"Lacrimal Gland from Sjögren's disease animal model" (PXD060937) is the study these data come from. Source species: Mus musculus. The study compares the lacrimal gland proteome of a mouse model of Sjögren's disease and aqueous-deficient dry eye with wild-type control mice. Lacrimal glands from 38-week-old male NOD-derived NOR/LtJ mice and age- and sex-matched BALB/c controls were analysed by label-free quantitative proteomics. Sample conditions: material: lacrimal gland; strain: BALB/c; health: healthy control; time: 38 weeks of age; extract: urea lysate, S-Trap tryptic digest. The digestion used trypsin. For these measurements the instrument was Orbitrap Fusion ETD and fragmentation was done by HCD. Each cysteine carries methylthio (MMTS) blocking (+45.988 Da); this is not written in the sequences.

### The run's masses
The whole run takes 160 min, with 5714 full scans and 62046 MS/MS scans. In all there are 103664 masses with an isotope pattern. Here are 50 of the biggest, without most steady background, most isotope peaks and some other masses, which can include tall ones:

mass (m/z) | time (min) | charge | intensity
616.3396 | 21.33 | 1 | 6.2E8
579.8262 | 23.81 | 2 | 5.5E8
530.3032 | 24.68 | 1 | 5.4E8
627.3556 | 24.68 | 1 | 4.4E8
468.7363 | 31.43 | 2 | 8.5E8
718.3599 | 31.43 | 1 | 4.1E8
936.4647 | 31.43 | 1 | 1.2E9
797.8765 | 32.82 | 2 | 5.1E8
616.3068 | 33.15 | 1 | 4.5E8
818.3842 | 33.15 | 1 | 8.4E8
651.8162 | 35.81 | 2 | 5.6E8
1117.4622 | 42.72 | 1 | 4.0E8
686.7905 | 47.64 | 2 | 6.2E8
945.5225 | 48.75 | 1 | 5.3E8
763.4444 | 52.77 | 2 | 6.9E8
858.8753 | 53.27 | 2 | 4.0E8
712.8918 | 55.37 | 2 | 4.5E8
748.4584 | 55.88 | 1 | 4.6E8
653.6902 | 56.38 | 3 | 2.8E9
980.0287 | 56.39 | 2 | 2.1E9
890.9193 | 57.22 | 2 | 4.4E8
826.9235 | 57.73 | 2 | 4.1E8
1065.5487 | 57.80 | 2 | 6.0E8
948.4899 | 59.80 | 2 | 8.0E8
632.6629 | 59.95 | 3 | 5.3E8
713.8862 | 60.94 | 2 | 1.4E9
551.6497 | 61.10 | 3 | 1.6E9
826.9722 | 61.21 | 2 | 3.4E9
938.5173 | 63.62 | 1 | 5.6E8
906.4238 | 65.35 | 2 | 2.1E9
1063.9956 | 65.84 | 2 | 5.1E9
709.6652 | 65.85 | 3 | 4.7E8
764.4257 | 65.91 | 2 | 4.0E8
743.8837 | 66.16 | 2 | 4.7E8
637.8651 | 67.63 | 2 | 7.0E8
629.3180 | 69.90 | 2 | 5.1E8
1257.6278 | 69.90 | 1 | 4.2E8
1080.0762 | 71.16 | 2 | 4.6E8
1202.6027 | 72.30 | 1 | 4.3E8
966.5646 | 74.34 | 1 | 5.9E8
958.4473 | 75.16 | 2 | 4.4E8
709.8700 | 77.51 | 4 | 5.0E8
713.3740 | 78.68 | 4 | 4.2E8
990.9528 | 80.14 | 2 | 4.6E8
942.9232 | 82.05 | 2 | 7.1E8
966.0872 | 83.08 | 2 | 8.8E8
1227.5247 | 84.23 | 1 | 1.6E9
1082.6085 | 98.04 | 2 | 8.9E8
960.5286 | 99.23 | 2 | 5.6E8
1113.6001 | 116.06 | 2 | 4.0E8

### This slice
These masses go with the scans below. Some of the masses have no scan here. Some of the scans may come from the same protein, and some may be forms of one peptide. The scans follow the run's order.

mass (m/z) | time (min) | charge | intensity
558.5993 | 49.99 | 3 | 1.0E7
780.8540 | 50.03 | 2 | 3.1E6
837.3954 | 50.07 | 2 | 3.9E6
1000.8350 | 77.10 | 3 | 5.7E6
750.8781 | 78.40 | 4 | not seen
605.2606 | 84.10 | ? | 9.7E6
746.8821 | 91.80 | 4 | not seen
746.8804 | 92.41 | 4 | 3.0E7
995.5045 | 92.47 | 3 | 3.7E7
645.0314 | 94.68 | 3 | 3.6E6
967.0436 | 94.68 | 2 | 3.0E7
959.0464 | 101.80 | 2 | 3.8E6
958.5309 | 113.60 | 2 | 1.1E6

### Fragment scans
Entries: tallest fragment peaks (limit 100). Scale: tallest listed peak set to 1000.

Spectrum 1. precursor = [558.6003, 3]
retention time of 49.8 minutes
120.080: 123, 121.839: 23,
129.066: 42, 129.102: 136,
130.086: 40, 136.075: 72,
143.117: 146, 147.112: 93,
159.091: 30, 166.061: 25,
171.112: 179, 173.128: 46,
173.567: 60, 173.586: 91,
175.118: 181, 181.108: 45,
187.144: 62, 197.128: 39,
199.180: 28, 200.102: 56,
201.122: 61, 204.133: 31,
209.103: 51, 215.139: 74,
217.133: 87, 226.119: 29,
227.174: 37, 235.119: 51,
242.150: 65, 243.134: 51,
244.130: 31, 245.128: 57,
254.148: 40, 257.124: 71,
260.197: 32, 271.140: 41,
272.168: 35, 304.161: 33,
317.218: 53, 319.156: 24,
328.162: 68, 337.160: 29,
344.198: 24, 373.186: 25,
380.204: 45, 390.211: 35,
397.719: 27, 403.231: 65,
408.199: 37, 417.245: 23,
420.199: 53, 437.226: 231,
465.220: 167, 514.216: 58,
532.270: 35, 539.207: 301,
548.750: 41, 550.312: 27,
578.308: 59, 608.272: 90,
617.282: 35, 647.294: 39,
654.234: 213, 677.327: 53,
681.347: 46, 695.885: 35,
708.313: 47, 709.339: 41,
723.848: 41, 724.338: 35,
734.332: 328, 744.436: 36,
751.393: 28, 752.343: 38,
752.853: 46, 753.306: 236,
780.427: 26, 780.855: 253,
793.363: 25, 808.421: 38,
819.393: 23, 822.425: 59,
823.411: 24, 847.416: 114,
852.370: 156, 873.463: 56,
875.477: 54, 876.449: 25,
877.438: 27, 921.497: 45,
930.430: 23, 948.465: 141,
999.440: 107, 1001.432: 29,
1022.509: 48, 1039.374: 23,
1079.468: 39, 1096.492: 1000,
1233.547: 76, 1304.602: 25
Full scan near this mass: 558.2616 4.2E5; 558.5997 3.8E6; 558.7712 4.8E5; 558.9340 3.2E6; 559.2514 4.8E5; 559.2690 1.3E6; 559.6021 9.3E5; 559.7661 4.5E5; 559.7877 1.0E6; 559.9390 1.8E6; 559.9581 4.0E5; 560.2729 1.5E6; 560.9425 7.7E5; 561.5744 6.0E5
Fragment assignments: 175.12 y1+, 390.21 y3+, 539.21 y4+, 654.23 y5+, 753.31 y6+, 852.37 y7+, 999.44 y8+, 1096.49 y9+, 548.75 y9++, 1233.55 y10+, 617.28 y10++, 1304.60 y11+, 752.34 y13++, 780.86 y14++, 171.11 b2+, 242.15 b3+, 578.31 b6+, 822.43 b8+, 921.50 b9+, 373.19 y3-NH3+, 1079.47 y9-NH3+, 608.27 y10-H2O++, 708.31 y12-NH3++, 143.12 a2+, 550.31 a6+, 129.07 int GA, 181.11 int AH-CO, 200.10 int AQ, 209.10 int AH, 217.13 int PF-CO, 235.12 int HP, 245.13 int PF, 257.12 int GAQ, 271.14 int AQA, 328.16 int GAQA, 337.16 int QAH, 344.20 int PFV, 408.20 int AQAH, 120.08 Imm-F
Putative peptide: LGAQAHPFVVDCSQR
Confidence in the match: 99%

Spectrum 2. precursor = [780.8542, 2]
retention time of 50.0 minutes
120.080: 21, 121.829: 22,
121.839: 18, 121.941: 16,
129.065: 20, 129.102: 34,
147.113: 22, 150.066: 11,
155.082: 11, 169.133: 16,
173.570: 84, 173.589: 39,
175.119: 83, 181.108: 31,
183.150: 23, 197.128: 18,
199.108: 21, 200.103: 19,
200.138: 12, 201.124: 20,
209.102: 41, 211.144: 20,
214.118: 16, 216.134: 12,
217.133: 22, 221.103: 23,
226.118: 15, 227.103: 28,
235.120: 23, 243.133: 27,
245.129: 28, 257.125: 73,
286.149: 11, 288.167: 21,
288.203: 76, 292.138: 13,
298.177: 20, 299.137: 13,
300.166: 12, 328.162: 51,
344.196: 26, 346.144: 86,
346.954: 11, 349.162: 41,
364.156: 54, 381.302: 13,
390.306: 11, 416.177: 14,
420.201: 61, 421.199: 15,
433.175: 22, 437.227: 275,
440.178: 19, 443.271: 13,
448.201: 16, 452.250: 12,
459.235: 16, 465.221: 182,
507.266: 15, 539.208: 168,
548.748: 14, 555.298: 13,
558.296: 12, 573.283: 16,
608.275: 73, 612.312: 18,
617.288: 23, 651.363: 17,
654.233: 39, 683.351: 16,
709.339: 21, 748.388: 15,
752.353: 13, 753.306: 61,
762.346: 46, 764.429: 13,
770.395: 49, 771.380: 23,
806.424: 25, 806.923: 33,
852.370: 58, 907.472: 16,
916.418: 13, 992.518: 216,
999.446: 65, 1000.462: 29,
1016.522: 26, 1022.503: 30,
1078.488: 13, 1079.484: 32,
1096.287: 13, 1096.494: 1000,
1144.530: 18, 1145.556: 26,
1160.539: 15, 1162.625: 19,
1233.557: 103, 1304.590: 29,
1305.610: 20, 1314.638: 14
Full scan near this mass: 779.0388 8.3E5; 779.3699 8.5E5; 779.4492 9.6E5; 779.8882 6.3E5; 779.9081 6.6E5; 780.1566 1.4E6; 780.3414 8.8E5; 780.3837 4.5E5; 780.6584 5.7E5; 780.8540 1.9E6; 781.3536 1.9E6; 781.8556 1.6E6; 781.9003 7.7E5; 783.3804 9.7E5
Relative to scan 1, this peptide measures about 113.09 Da lighter. The peaks in common include scan 1's y7+, y8+, y9+, y9++, y10+, y10++, y11+ and y13++. Shifted by that mass: scan 1's b3+ to 129.07 (b2+ here), b6+ to 465.22 (b5+ here), b8+ to 709.34 (b7+ here).
Fragment assignments: 175.12 y1+, 539.21 y4+, 654.23 y5+, 753.31 y6+, 852.37 y7+, 999.45 y8+, 1096.49 y9+, 548.75 y9++, 1233.56 y10+, 617.29 y10++, 1304.59 y11+, 752.35 y13++, 129.07 b2+, 257.13 b3+, 328.16 b4+, 465.22 b5+, 709.34 b7+, 907.47 b9+, 1022.50 b10+, 286.15 y2-NH3+, 1078.49 y9-H2O+, 1079.48 y9-NH3+, 608.28 y10-H2O++, 448.20 b5-NH3+, 300.17 a4+, 437.23 a5+, 181.11 int AH-CO, 200.10 int AQ, 209.10 int AH, 217.13 int PF-CO, 235.12 int HP, 245.13 int PF, 344.20 int PFV, 558.30 int PFVVD, 120.08 Imm-F
Putative peptide: GAQAHPFVVDCSQR
Confidence in the match: 99%

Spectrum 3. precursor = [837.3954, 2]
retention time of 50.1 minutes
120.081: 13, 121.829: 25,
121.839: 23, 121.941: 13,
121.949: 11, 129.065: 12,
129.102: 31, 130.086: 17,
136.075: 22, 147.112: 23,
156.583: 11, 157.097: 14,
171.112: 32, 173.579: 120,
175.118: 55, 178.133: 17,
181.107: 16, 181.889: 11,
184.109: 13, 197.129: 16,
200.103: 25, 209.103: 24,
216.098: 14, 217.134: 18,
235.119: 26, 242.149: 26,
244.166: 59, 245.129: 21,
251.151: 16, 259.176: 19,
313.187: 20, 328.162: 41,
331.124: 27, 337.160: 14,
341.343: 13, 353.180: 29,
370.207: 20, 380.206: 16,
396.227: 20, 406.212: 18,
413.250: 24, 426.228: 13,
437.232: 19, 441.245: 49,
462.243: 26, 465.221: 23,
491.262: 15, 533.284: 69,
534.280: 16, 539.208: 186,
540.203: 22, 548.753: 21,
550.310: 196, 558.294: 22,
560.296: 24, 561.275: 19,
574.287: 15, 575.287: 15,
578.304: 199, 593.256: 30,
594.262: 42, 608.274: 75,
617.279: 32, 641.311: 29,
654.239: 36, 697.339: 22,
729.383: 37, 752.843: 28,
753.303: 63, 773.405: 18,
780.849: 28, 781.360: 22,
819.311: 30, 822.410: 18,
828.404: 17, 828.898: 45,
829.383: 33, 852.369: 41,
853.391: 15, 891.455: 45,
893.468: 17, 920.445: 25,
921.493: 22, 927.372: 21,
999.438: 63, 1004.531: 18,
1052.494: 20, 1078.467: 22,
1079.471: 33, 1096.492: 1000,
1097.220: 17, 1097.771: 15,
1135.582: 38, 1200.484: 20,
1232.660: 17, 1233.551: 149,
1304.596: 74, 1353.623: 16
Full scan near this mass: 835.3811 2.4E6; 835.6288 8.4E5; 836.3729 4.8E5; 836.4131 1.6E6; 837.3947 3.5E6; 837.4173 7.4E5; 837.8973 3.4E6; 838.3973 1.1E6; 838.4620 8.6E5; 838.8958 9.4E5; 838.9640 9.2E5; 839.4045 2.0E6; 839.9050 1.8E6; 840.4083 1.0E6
Same neutral mass as scan 1, at another charge and at about the same time. The peaks in common include that scan's y7+, y8+, y9+, y9++, y10+, y10++, y11+ and y14++.
Fragment assignments: 175.12 y1+, 539.21 y4+, 654.24 y5+, 753.30 y6+, 852.37 y7+, 999.44 y8+, 1096.49 y9+, 548.75 y9++, 1233.55 y10+, 617.28 y10++, 1304.60 y11+, 780.85 y14++, 171.11 b2+, 242.15 b3+, 370.21 b4+, 441.25 b5+, 578.30 b6+, 822.41 b8+, 921.49 b9+, 1135.58 b11+, 1078.47 y9-H2O+, 1079.47 y9-NH3+, 608.27 y10-H2O++, 353.18 b4-NH3+, 560.30 b6-H2O+, 561.28 b6-NH3+, 1353.62 b13-H2O+, 413.25 a5+, 550.31 a6+, 828.40 prec-H2O++, 828.90 prec-NH3++, 129.07 int GA, 181.11 int AH-CO, 200.10 int AQ, 209.10 int AH, 216.10 int SQ, 217.13 int PF-CO, 235.12 int HP, 245.13 int PF, 328.16 int GAQA, 337.16 int QAH, 558.29 int PFVVD, 120.08 Imm-F
Putative peptide: LGAQAHPFVVDCSQR
Confidence in the match: 99%

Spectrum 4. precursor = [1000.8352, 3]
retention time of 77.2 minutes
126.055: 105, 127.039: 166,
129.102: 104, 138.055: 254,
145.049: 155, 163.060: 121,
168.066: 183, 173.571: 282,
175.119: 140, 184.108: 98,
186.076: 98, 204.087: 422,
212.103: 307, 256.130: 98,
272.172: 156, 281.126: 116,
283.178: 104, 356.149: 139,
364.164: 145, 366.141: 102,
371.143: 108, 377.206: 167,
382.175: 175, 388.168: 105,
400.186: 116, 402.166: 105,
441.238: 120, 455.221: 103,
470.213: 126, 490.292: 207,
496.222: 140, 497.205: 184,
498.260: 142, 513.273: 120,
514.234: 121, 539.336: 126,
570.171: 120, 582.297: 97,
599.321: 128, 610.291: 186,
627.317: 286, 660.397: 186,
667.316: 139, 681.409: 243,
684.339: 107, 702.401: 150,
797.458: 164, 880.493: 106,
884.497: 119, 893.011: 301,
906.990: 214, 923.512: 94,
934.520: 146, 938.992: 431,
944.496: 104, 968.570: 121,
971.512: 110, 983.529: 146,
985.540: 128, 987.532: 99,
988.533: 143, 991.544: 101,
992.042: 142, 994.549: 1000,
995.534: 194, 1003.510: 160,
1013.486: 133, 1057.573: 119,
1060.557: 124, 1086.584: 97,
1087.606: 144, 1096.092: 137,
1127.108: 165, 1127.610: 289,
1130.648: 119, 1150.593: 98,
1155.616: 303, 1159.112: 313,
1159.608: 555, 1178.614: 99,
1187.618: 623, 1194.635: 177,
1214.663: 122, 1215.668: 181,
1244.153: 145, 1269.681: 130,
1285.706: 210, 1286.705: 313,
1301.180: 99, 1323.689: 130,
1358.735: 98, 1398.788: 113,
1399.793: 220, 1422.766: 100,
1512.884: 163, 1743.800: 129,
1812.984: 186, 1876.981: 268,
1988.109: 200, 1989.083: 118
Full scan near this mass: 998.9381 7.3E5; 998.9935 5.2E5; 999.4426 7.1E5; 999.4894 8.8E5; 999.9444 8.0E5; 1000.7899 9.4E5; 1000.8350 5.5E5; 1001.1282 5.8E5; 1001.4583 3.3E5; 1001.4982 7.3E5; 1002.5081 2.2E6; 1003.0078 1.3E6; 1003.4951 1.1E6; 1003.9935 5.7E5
Fragment assignments: 377.21 y3+, 490.29 y4+, 660.40 y6+, 797.46 y7+, 944.50 y8+, 1057.57 y9+, 1194.64 y10+, 1323.69 y11+, 1422.77 y12+, 1876.98 y16+, 938.99 y16++, 1003.51 y17++, 1159.11 y20++, 1187.62 y21++, 1244.15 y22++, 1301.18 y23++, 212.10 b2+, 400.19 b4+, 514.23 b5+, 627.32 b6+, 684.34 b7+, 995.53 b10+, 129.10 y1-H2O+, 880.49 y8-CH4SO+, 1130.65 y10-CH4SO+, 906.99 y16-CH4SO++, 971.51 y17-CH4SO++, 1127.11 y20-CH4SO++, 1150.59 y20-NH3++, 1155.62 y21-CH4SO++, 1178.61 y21-H2O++, 281.13 b3-H2O+, 382.18 b4-H2O+, 496.22 b5-H2O+, 497.21 b5-NH3+, 610.29 b6-NH3+, 667.32 b7-NH3+, 184.11 a2+, 599.32 a6+, 256.13 int GPT, 356.15 int EPE, 441.24 int PTLE, 455.22 int PEEV, 513.27 int PSTNL, 1127.61 y20-CH4SO++ isotope, 1159.61 y20++ isotope
Putative peptide: NPSTNLGPTLEPEEVVEHLM(ox)HGILTEK
Confidence in the match: 99%

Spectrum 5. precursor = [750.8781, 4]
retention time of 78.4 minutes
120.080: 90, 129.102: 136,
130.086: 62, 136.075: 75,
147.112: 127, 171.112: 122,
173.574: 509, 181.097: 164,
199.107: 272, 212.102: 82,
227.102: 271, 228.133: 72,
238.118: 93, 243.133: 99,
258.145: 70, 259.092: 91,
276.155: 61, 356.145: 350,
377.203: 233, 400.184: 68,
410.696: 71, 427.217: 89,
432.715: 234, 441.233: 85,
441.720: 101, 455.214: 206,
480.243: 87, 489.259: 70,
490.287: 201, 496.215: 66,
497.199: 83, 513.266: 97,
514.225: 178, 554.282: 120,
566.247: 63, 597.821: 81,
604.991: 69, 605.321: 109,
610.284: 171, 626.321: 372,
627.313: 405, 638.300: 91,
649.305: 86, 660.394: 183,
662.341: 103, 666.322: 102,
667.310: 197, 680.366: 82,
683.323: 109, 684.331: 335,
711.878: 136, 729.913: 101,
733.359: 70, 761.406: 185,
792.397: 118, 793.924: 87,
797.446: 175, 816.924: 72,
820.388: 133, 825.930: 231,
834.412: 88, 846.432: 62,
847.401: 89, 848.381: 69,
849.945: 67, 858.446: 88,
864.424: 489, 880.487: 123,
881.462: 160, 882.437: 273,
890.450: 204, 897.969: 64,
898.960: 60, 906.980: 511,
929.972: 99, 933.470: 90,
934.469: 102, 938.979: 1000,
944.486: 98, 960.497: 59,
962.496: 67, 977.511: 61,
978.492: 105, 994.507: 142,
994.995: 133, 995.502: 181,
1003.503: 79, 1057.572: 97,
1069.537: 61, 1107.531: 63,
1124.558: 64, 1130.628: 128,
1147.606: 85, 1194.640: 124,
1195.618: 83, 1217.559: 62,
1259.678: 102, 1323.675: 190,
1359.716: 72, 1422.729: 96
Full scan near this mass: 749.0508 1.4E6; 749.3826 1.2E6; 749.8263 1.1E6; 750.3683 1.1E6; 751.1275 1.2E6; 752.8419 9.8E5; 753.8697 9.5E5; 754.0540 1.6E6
Same neutral mass as scan 4, in a different charge state. Shared peaks include that scan's y6+, y7+, y8+, y9+, y10+, y11+, y16++ and y17++.
Fragment assignments: 147.11 y1+, 276.16 y2+, 377.20 y3+, 490.29 y4+, 660.39 y6+, 797.45 y7+, 944.49 y8+, 1057.57 y9+, 1194.64 y10+, 597.82 y10++, 1323.68 y11+, 662.34 y11++, 1422.73 y12+, 711.88 y12++, 761.41 y13++, 825.93 y14++, 890.45 y15++, 938.98 y16++, 626.32 y16+++, 1003.50 y17++, 212.10 b2+, 400.18 b4+, 514.23 b5+, 627.31 b6+, 684.33 b7+, 882.44 b9+, 995.50 b10+, 1124.56 b11+, 129.10 y1-H2O+, 130.09 y1-NH3+, 258.15 y2-H2O+, 880.49 y8-CH4SO+, 1130.63 y10-CH4SO+, 1259.68 y11-CH4SO+, 816.92 y14-H2O++, 906.98 y16-CH4SO++, 929.97 y16-H2O++, 994.51 y17-H2O++, 995.00 y17-NH3++, 496.22 b5-H2O+, 497.20 b5-NH3+, 610.28 b6-NH3+, 666.32 b7-H2O+, 667.31 b7-NH3+, 864.42 b9-H2O+, 977.51 b10-H2O+, 978.49 b10-NH3+, 1107.53 b11-NH3+, 171.11 int LG, 181.10 int PT-H2O, 199.11 int PT, 227.10 int EP, 228.13 int NL, 243.13 int LE, 259.09 int EE, 356.15 int EPE, 441.23 int PTLE, 455.21 int PEEV, 513.27 int PSTNL, 554.28 int PEEVV, 683.32 int PEEVVE
Putative peptide: NPSTNLGPTLEPEEVVEHLM(ox)HGILTEK
Confidence in the match: 95%

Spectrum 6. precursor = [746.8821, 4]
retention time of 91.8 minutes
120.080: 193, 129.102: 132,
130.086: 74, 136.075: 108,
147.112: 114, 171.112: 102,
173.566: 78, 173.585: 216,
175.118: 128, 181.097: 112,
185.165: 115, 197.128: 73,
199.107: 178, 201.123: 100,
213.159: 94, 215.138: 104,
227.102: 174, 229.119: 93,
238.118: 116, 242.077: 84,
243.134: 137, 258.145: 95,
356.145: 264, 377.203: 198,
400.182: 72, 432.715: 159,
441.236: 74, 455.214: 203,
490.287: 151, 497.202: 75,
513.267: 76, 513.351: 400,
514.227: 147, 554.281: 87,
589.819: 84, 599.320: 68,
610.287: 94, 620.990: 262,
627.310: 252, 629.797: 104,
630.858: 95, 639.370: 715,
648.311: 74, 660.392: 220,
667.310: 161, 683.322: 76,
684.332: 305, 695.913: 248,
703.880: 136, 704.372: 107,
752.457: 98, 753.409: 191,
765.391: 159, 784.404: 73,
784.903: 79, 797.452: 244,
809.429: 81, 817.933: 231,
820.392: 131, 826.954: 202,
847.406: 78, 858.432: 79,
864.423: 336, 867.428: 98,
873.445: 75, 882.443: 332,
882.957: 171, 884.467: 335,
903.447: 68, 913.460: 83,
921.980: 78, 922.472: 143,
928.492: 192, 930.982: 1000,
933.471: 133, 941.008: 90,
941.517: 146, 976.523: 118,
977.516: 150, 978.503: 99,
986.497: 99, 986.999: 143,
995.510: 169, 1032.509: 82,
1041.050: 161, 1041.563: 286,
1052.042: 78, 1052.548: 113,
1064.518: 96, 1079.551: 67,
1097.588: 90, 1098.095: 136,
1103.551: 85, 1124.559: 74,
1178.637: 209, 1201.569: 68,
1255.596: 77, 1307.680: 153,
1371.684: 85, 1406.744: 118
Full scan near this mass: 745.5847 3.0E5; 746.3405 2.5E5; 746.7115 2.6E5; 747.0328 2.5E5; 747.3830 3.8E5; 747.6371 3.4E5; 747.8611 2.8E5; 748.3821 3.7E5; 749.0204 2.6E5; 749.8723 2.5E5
Against scan 5, the neutral mass is about 15.98 Da lighter. Shared peaks include scan 5's b7+, b10+, b11+, y1+, y3+, y4+, y6+ and y7+. Shifted by that mass, divided by the ion's charge: scan 5's y8+ to 928.49, y10+ to 1178.64, y10++ to 589.82, y11+ to 1307.68, y12+ to 1406.74.
Fragment assignments: 147.11 y1+, 377.20 y3+, 490.29 y4+, 660.39 y6+, 797.45 y7+, 928.49 y8+, 1178.64 y10+, 589.82 y10++, 1307.68 y11+, 1406.74 y12+, 703.88 y12++, 753.41 y13++, 817.93 y14++, 930.98 y16++, 620.99 y16+++, 1052.04 y18++, 400.18 b4+, 514.23 b5+, 627.31 b6+, 684.33 b7+, 995.51 b10+, 1124.56 b11+, 129.10 y1-H2O+, 130.09 y1-NH3+, 258.15 y2-H2O+, 873.45 y15-H2O++, 921.98 y16-H2O++, 922.47 y16-NH3++, 986.50 y17-H2O++, 987.00 y17-NH3++, 497.20 b5-NH3+, 610.29 b6-NH3+, 667.31 b7-NH3+, 864.42 b9-H2O+, 977.52 b10-H2O+, 171.11 int LG, 181.10 int PT-H2O, 197.13 int TL-H2O, 199.11 int PT, 201.12 int EV-CO, 215.14 int TL, 227.10 int EP, 229.12 int EV, 243.13 int LE, 356.15 int EPE, 441.24 int PTLE, 455.21 int PEEV, 513.27 int PSTNL, 554.28 int PEEVV, 683.32 int PEEVVE, 1052.55 y18++ isotope
Putative peptide: NPSTNLGPTLEPEEVVEHLMHGILTEK
Confidence in the match: 98%

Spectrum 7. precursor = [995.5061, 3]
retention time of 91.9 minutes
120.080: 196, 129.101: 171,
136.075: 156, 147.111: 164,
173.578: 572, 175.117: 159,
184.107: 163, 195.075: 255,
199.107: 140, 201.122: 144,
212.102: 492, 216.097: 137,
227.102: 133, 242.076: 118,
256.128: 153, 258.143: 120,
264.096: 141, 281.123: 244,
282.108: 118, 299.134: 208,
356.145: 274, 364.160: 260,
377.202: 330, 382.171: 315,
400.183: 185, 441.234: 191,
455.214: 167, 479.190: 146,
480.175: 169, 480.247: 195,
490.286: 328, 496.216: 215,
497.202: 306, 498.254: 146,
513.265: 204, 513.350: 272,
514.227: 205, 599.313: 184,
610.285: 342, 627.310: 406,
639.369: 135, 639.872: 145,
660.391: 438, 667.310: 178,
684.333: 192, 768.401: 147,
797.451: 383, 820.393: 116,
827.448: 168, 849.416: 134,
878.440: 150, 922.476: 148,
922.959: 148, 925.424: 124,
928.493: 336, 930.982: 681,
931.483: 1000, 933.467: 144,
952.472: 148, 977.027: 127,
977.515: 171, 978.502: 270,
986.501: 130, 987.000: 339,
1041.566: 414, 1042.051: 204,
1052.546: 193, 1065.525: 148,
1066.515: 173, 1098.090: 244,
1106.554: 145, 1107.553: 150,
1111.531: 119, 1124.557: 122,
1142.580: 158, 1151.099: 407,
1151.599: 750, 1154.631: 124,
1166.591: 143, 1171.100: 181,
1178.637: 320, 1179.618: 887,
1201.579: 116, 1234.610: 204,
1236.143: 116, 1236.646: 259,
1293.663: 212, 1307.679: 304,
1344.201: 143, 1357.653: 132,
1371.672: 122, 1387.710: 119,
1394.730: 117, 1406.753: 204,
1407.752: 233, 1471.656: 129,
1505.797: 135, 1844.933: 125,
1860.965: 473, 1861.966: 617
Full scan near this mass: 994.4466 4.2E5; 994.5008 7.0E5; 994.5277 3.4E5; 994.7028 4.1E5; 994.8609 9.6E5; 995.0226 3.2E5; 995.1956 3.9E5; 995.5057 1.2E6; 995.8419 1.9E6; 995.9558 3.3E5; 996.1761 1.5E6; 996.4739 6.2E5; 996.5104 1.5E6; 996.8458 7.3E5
The same neutral mass as scan 6, at another charge and at about the same time. The peaks in common include scan 6's y4+, y6+, y7+, y8+, y10+, y11+, y12+ and y16++.
Fragment assignments: 147.11 y1+, 377.20 y3+, 490.29 y4+, 660.39 y6+, 797.45 y7+, 928.49 y8+, 1041.57 y9+, 1178.64 y10+, 1307.68 y11+, 1406.75 y12+, 1505.80 y13+, 1860.97 y16+, 930.98 y16++, 1151.10 y20++, 1179.62 y21++, 1236.14 y22++, 212.10 b2+, 299.13 b3+, 400.18 b4+, 514.23 b5+, 627.31 b6+, 684.33 b7+, 1124.56 b11+, 129.10 y1-H2O+, 258.14 y2-H2O+, 922.48 y16-NH3++, 986.50 y17-H2O++, 987.00 y17-NH3++, 1142.58 y20-NH3++, 1171.10 y21-NH3++, 195.08 b2-NH3+, 281.12 b3-H2O+, 282.11 b3-NH3+, 382.17 b4-H2O+, 496.22 b5-H2O+, 497.20 b5-NH3+, 610.29 b6-NH3+, 667.31 b7-NH3+, 977.52 b10-H2O+, 978.50 b10-NH3+, 1106.55 b11-H2O+, 184.11 a2+, 599.31 a6+, 199.11 int PT, 216.10 int TN, 227.10 int EP, 256.13 int GPT, 356.15 int EPE, 441.23 int PTLE, 455.21 int PEEV, 513.27 int PSTNL, 931.48 y16++ isotope, 1107.55 b11-H2O+ isotope, 1151.60 y20++ isotope, 1236.65 y22++ isotope, 1407.75 y12+ isotope, 1861.97 y16+ isotope
Putative peptide: NPSTNLGPTLEPEEVVEHLMHGILTEK
Confidence in the match: 99%

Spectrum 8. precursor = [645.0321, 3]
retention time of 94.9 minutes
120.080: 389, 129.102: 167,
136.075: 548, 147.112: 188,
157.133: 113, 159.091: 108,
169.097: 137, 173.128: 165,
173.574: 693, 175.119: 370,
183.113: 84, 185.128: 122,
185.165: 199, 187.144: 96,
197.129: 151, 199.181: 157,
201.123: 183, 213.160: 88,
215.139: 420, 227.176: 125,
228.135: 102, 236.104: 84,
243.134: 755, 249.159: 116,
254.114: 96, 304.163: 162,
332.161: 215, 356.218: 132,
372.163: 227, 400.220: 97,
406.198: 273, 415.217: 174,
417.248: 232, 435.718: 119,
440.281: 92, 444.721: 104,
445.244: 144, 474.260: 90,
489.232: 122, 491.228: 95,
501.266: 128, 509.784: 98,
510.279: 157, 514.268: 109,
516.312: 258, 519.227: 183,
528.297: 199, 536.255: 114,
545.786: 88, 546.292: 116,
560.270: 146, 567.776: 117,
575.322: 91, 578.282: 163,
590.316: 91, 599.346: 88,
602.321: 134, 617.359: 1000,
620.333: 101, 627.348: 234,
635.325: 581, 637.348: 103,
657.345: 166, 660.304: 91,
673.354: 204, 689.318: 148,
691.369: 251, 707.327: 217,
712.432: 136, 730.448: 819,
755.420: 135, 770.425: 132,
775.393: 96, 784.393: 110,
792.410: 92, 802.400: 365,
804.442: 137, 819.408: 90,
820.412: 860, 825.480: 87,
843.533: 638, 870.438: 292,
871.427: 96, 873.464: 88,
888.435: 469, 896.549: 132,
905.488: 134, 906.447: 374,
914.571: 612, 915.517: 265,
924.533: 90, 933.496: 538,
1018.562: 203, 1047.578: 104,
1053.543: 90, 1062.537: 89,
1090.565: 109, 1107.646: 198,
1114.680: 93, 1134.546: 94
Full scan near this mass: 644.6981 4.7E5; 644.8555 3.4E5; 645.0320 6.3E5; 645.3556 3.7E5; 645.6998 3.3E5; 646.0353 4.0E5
Fragment assignments: 175.12 y1+, 304.16 y2+, 417.25 y3+, 516.31 y4+, 617.36 y5+, 730.45 y6+, 843.53 y7+, 914.57 y8+, 1114.68 y10+, 536.26 b4+, 635.33 b5+, 819.41 b7+, 906.45 b8+, 1090.57 b10+, 400.22 y3-NH3+, 599.35 y5-H2O+, 712.43 y6-H2O+, 896.55 y8-H2O+, 372.16 b3-NH3+, 519.23 b4-NH3+, 888.44 b8-H2O+, 120.08 Imm-F
Putative peptide: QM(ox)IFVPSSIALLTVLER
Confidence in the match: 99%

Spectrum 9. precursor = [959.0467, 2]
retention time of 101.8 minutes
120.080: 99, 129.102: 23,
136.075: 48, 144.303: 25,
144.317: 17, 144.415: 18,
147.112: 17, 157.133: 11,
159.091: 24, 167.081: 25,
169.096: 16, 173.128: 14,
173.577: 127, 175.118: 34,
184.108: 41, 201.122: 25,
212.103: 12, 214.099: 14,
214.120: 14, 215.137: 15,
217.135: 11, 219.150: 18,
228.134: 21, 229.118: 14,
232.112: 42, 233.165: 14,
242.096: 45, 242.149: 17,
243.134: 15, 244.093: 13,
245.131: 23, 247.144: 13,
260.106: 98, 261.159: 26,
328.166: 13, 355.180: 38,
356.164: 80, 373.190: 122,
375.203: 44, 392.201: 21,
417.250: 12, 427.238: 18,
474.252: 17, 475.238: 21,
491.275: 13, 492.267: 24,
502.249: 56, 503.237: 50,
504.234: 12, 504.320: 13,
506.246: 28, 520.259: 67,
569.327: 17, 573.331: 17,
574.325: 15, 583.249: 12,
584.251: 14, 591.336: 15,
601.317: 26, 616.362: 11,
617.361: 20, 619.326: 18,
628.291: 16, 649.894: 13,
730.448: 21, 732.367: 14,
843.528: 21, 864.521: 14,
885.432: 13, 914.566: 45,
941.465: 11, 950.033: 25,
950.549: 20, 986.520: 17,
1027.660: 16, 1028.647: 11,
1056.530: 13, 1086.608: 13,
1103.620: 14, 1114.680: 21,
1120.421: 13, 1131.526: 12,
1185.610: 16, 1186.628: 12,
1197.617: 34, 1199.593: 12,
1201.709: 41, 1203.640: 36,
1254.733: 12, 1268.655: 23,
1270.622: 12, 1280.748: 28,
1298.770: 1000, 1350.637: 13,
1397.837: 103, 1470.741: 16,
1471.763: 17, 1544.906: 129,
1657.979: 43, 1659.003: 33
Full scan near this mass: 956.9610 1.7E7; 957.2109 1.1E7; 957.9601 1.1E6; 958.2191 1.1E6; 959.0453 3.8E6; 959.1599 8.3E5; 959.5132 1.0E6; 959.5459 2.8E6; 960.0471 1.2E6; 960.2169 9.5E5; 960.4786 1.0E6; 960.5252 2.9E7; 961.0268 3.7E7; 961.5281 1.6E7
Relative to scan 8, this peptide measures about 16.00 Da lighter. The peaks in common include scan 8's y1+, y3+, y5+, y6+, y7+, y8+ and y10+. Shifted by that mass: that scan's b4+ to 520.26, b5+ to 619.33.
Fragment assignments: 175.12 y1+, 417.25 y3+, 617.36 y5+, 730.45 y6+, 843.53 y7+, 914.57 y8+, 1027.66 y9+, 1114.68 y10+, 1201.71 y11+, 1298.77 y12+, 649.89 y12++, 1397.84 y13+, 1544.91 y14+, 1657.98 y15+, 260.11 b2+, 373.19 b3+, 520.26 b4+, 619.33 b5+, 1280.75 y12-H2O+, 242.10 b2-H2O+, 355.18 b3-H2O+, 356.16 b3-NH3+, 502.25 b4-H2O+, 503.24 b4-NH3+, 601.32 b5-H2O+, 232.11 a2+, 492.27 a4+, 591.34 a5+, 950.03 prec-H2O++, 173.13 int SI-CO, 201.12 int SI, 215.14 int LT, 217.14 int MI-CO, 219.15 int FV-CO, 233.17 int IF-CO, 243.13 int LE, 245.13 int MI, 247.14 int FV, 261.16 int IF, 392.20 int MIF, 569.33 int PSSIAL, 120.08 Imm-F
Putative peptide: QMIFVPSSIALLTVLER
Confidence in the match: 99%

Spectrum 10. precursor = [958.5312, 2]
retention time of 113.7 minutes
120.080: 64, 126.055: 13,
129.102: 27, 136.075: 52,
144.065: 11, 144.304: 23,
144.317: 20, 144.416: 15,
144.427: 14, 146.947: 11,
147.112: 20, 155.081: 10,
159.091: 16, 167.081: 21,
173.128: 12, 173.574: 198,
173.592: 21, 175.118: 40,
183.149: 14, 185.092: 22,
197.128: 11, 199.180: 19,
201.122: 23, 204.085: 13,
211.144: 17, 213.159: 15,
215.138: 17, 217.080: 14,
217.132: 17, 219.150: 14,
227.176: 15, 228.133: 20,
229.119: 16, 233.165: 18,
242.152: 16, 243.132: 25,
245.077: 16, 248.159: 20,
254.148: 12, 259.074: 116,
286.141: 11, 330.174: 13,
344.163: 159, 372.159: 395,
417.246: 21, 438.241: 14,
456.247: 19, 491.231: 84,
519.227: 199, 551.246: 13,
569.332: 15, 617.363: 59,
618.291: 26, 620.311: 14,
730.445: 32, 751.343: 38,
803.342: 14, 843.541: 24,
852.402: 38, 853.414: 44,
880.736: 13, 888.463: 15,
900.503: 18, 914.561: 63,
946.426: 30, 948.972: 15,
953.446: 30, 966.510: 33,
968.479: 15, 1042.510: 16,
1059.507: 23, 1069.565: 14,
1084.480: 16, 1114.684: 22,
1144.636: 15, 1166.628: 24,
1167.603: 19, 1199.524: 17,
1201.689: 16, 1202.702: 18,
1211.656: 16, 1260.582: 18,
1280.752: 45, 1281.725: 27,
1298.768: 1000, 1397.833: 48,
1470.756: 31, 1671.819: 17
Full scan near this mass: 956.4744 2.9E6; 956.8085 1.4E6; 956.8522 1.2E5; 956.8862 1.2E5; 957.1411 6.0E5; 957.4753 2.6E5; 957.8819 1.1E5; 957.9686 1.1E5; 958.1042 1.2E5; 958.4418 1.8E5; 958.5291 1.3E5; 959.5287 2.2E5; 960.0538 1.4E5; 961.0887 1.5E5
Compared with scan 8, this peptide measures about 17.03 Da lighter. The peaks in common include that scan's y1+, y3+, y5+, y6+, y7+, y8+ and y10+. Shifted by that mass: scan 8's b4+ to 519.23, b5+ to 618.29.
Fragment assignments: 175.12 y1+, 417.25 y3+, 617.36 y5+, 730.45 y6+, 843.54 y7+, 914.56 y8+, 1114.68 y10+, 1298.77 y12+, 1397.83 y13+, 259.07 b2+, 372.16 b3+, 519.23 b4+, 618.29 b5+, 1280.75 y12-H2O+, 1281.73 y12-NH3+, 344.16 a3+, 491.23 a4+, 167.08 int PS-H2O, 173.13 int SI-CO, 185.09 int PS, 197.13 int VP, 199.18 int LL-CO, 201.12 int SI, 213.16 int VL, 215.14 int LT, 227.18 int LL, 243.13 int LE, 456.25 int PSSIA, 569.33 int PSSIAL, 120.08 Imm-F
Putative peptide: (pyro)-QM(ox)IFVPSSIALLTVLER
Confidence in the match: 99%

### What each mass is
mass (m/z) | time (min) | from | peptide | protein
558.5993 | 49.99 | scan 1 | LGAQAHPFVVDCSQR | Hsd17b11
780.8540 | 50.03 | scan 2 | GAQAHPFVVDCSQR | Hsd17b11
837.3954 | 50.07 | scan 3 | LGAQAHPFVVDCSQR | Hsd17b11
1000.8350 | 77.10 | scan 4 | NPSTNLGPTLEPEEVVEHLM(ox)HGILTEK | Hsd17b11
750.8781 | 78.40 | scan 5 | NPSTNLGPTLEPEEVVEHLM(ox)HGILTEK | Hsd17b11
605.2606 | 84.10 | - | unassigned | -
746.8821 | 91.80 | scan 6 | NPSTNLGPTLEPEEVVEHLMHGILTEK | Hsd17b11
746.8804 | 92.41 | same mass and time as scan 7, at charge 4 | NPSTNLGPTLEPEEVVEHLMHGILTEK | Hsd17b11
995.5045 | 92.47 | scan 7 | NPSTNLGPTLEPEEVVEHLMHGILTEK | Hsd17b11
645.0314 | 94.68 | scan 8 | QM(ox)IFVPSSIALLTVLER | Hsd17b11
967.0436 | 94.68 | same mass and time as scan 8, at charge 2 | QM(ox)IFVPSSIALLTVLER | Hsd17b11
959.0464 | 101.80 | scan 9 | QMIFVPSSIALLTVLER | Hsd17b11
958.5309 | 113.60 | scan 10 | (pyro)-QM(ox)IFVPSSIALLTVLER | Hsd17b11

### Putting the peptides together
- Scans 1, 2, 3, 4, 5, 6, 7, 8, 9 and 10: 4 peptides of Estradiol 17-beta-dehydrogenase 11 (Hsd17b11, Q9EQ06). These scans cover residues 83-97 and 228-271 of its 298 residues.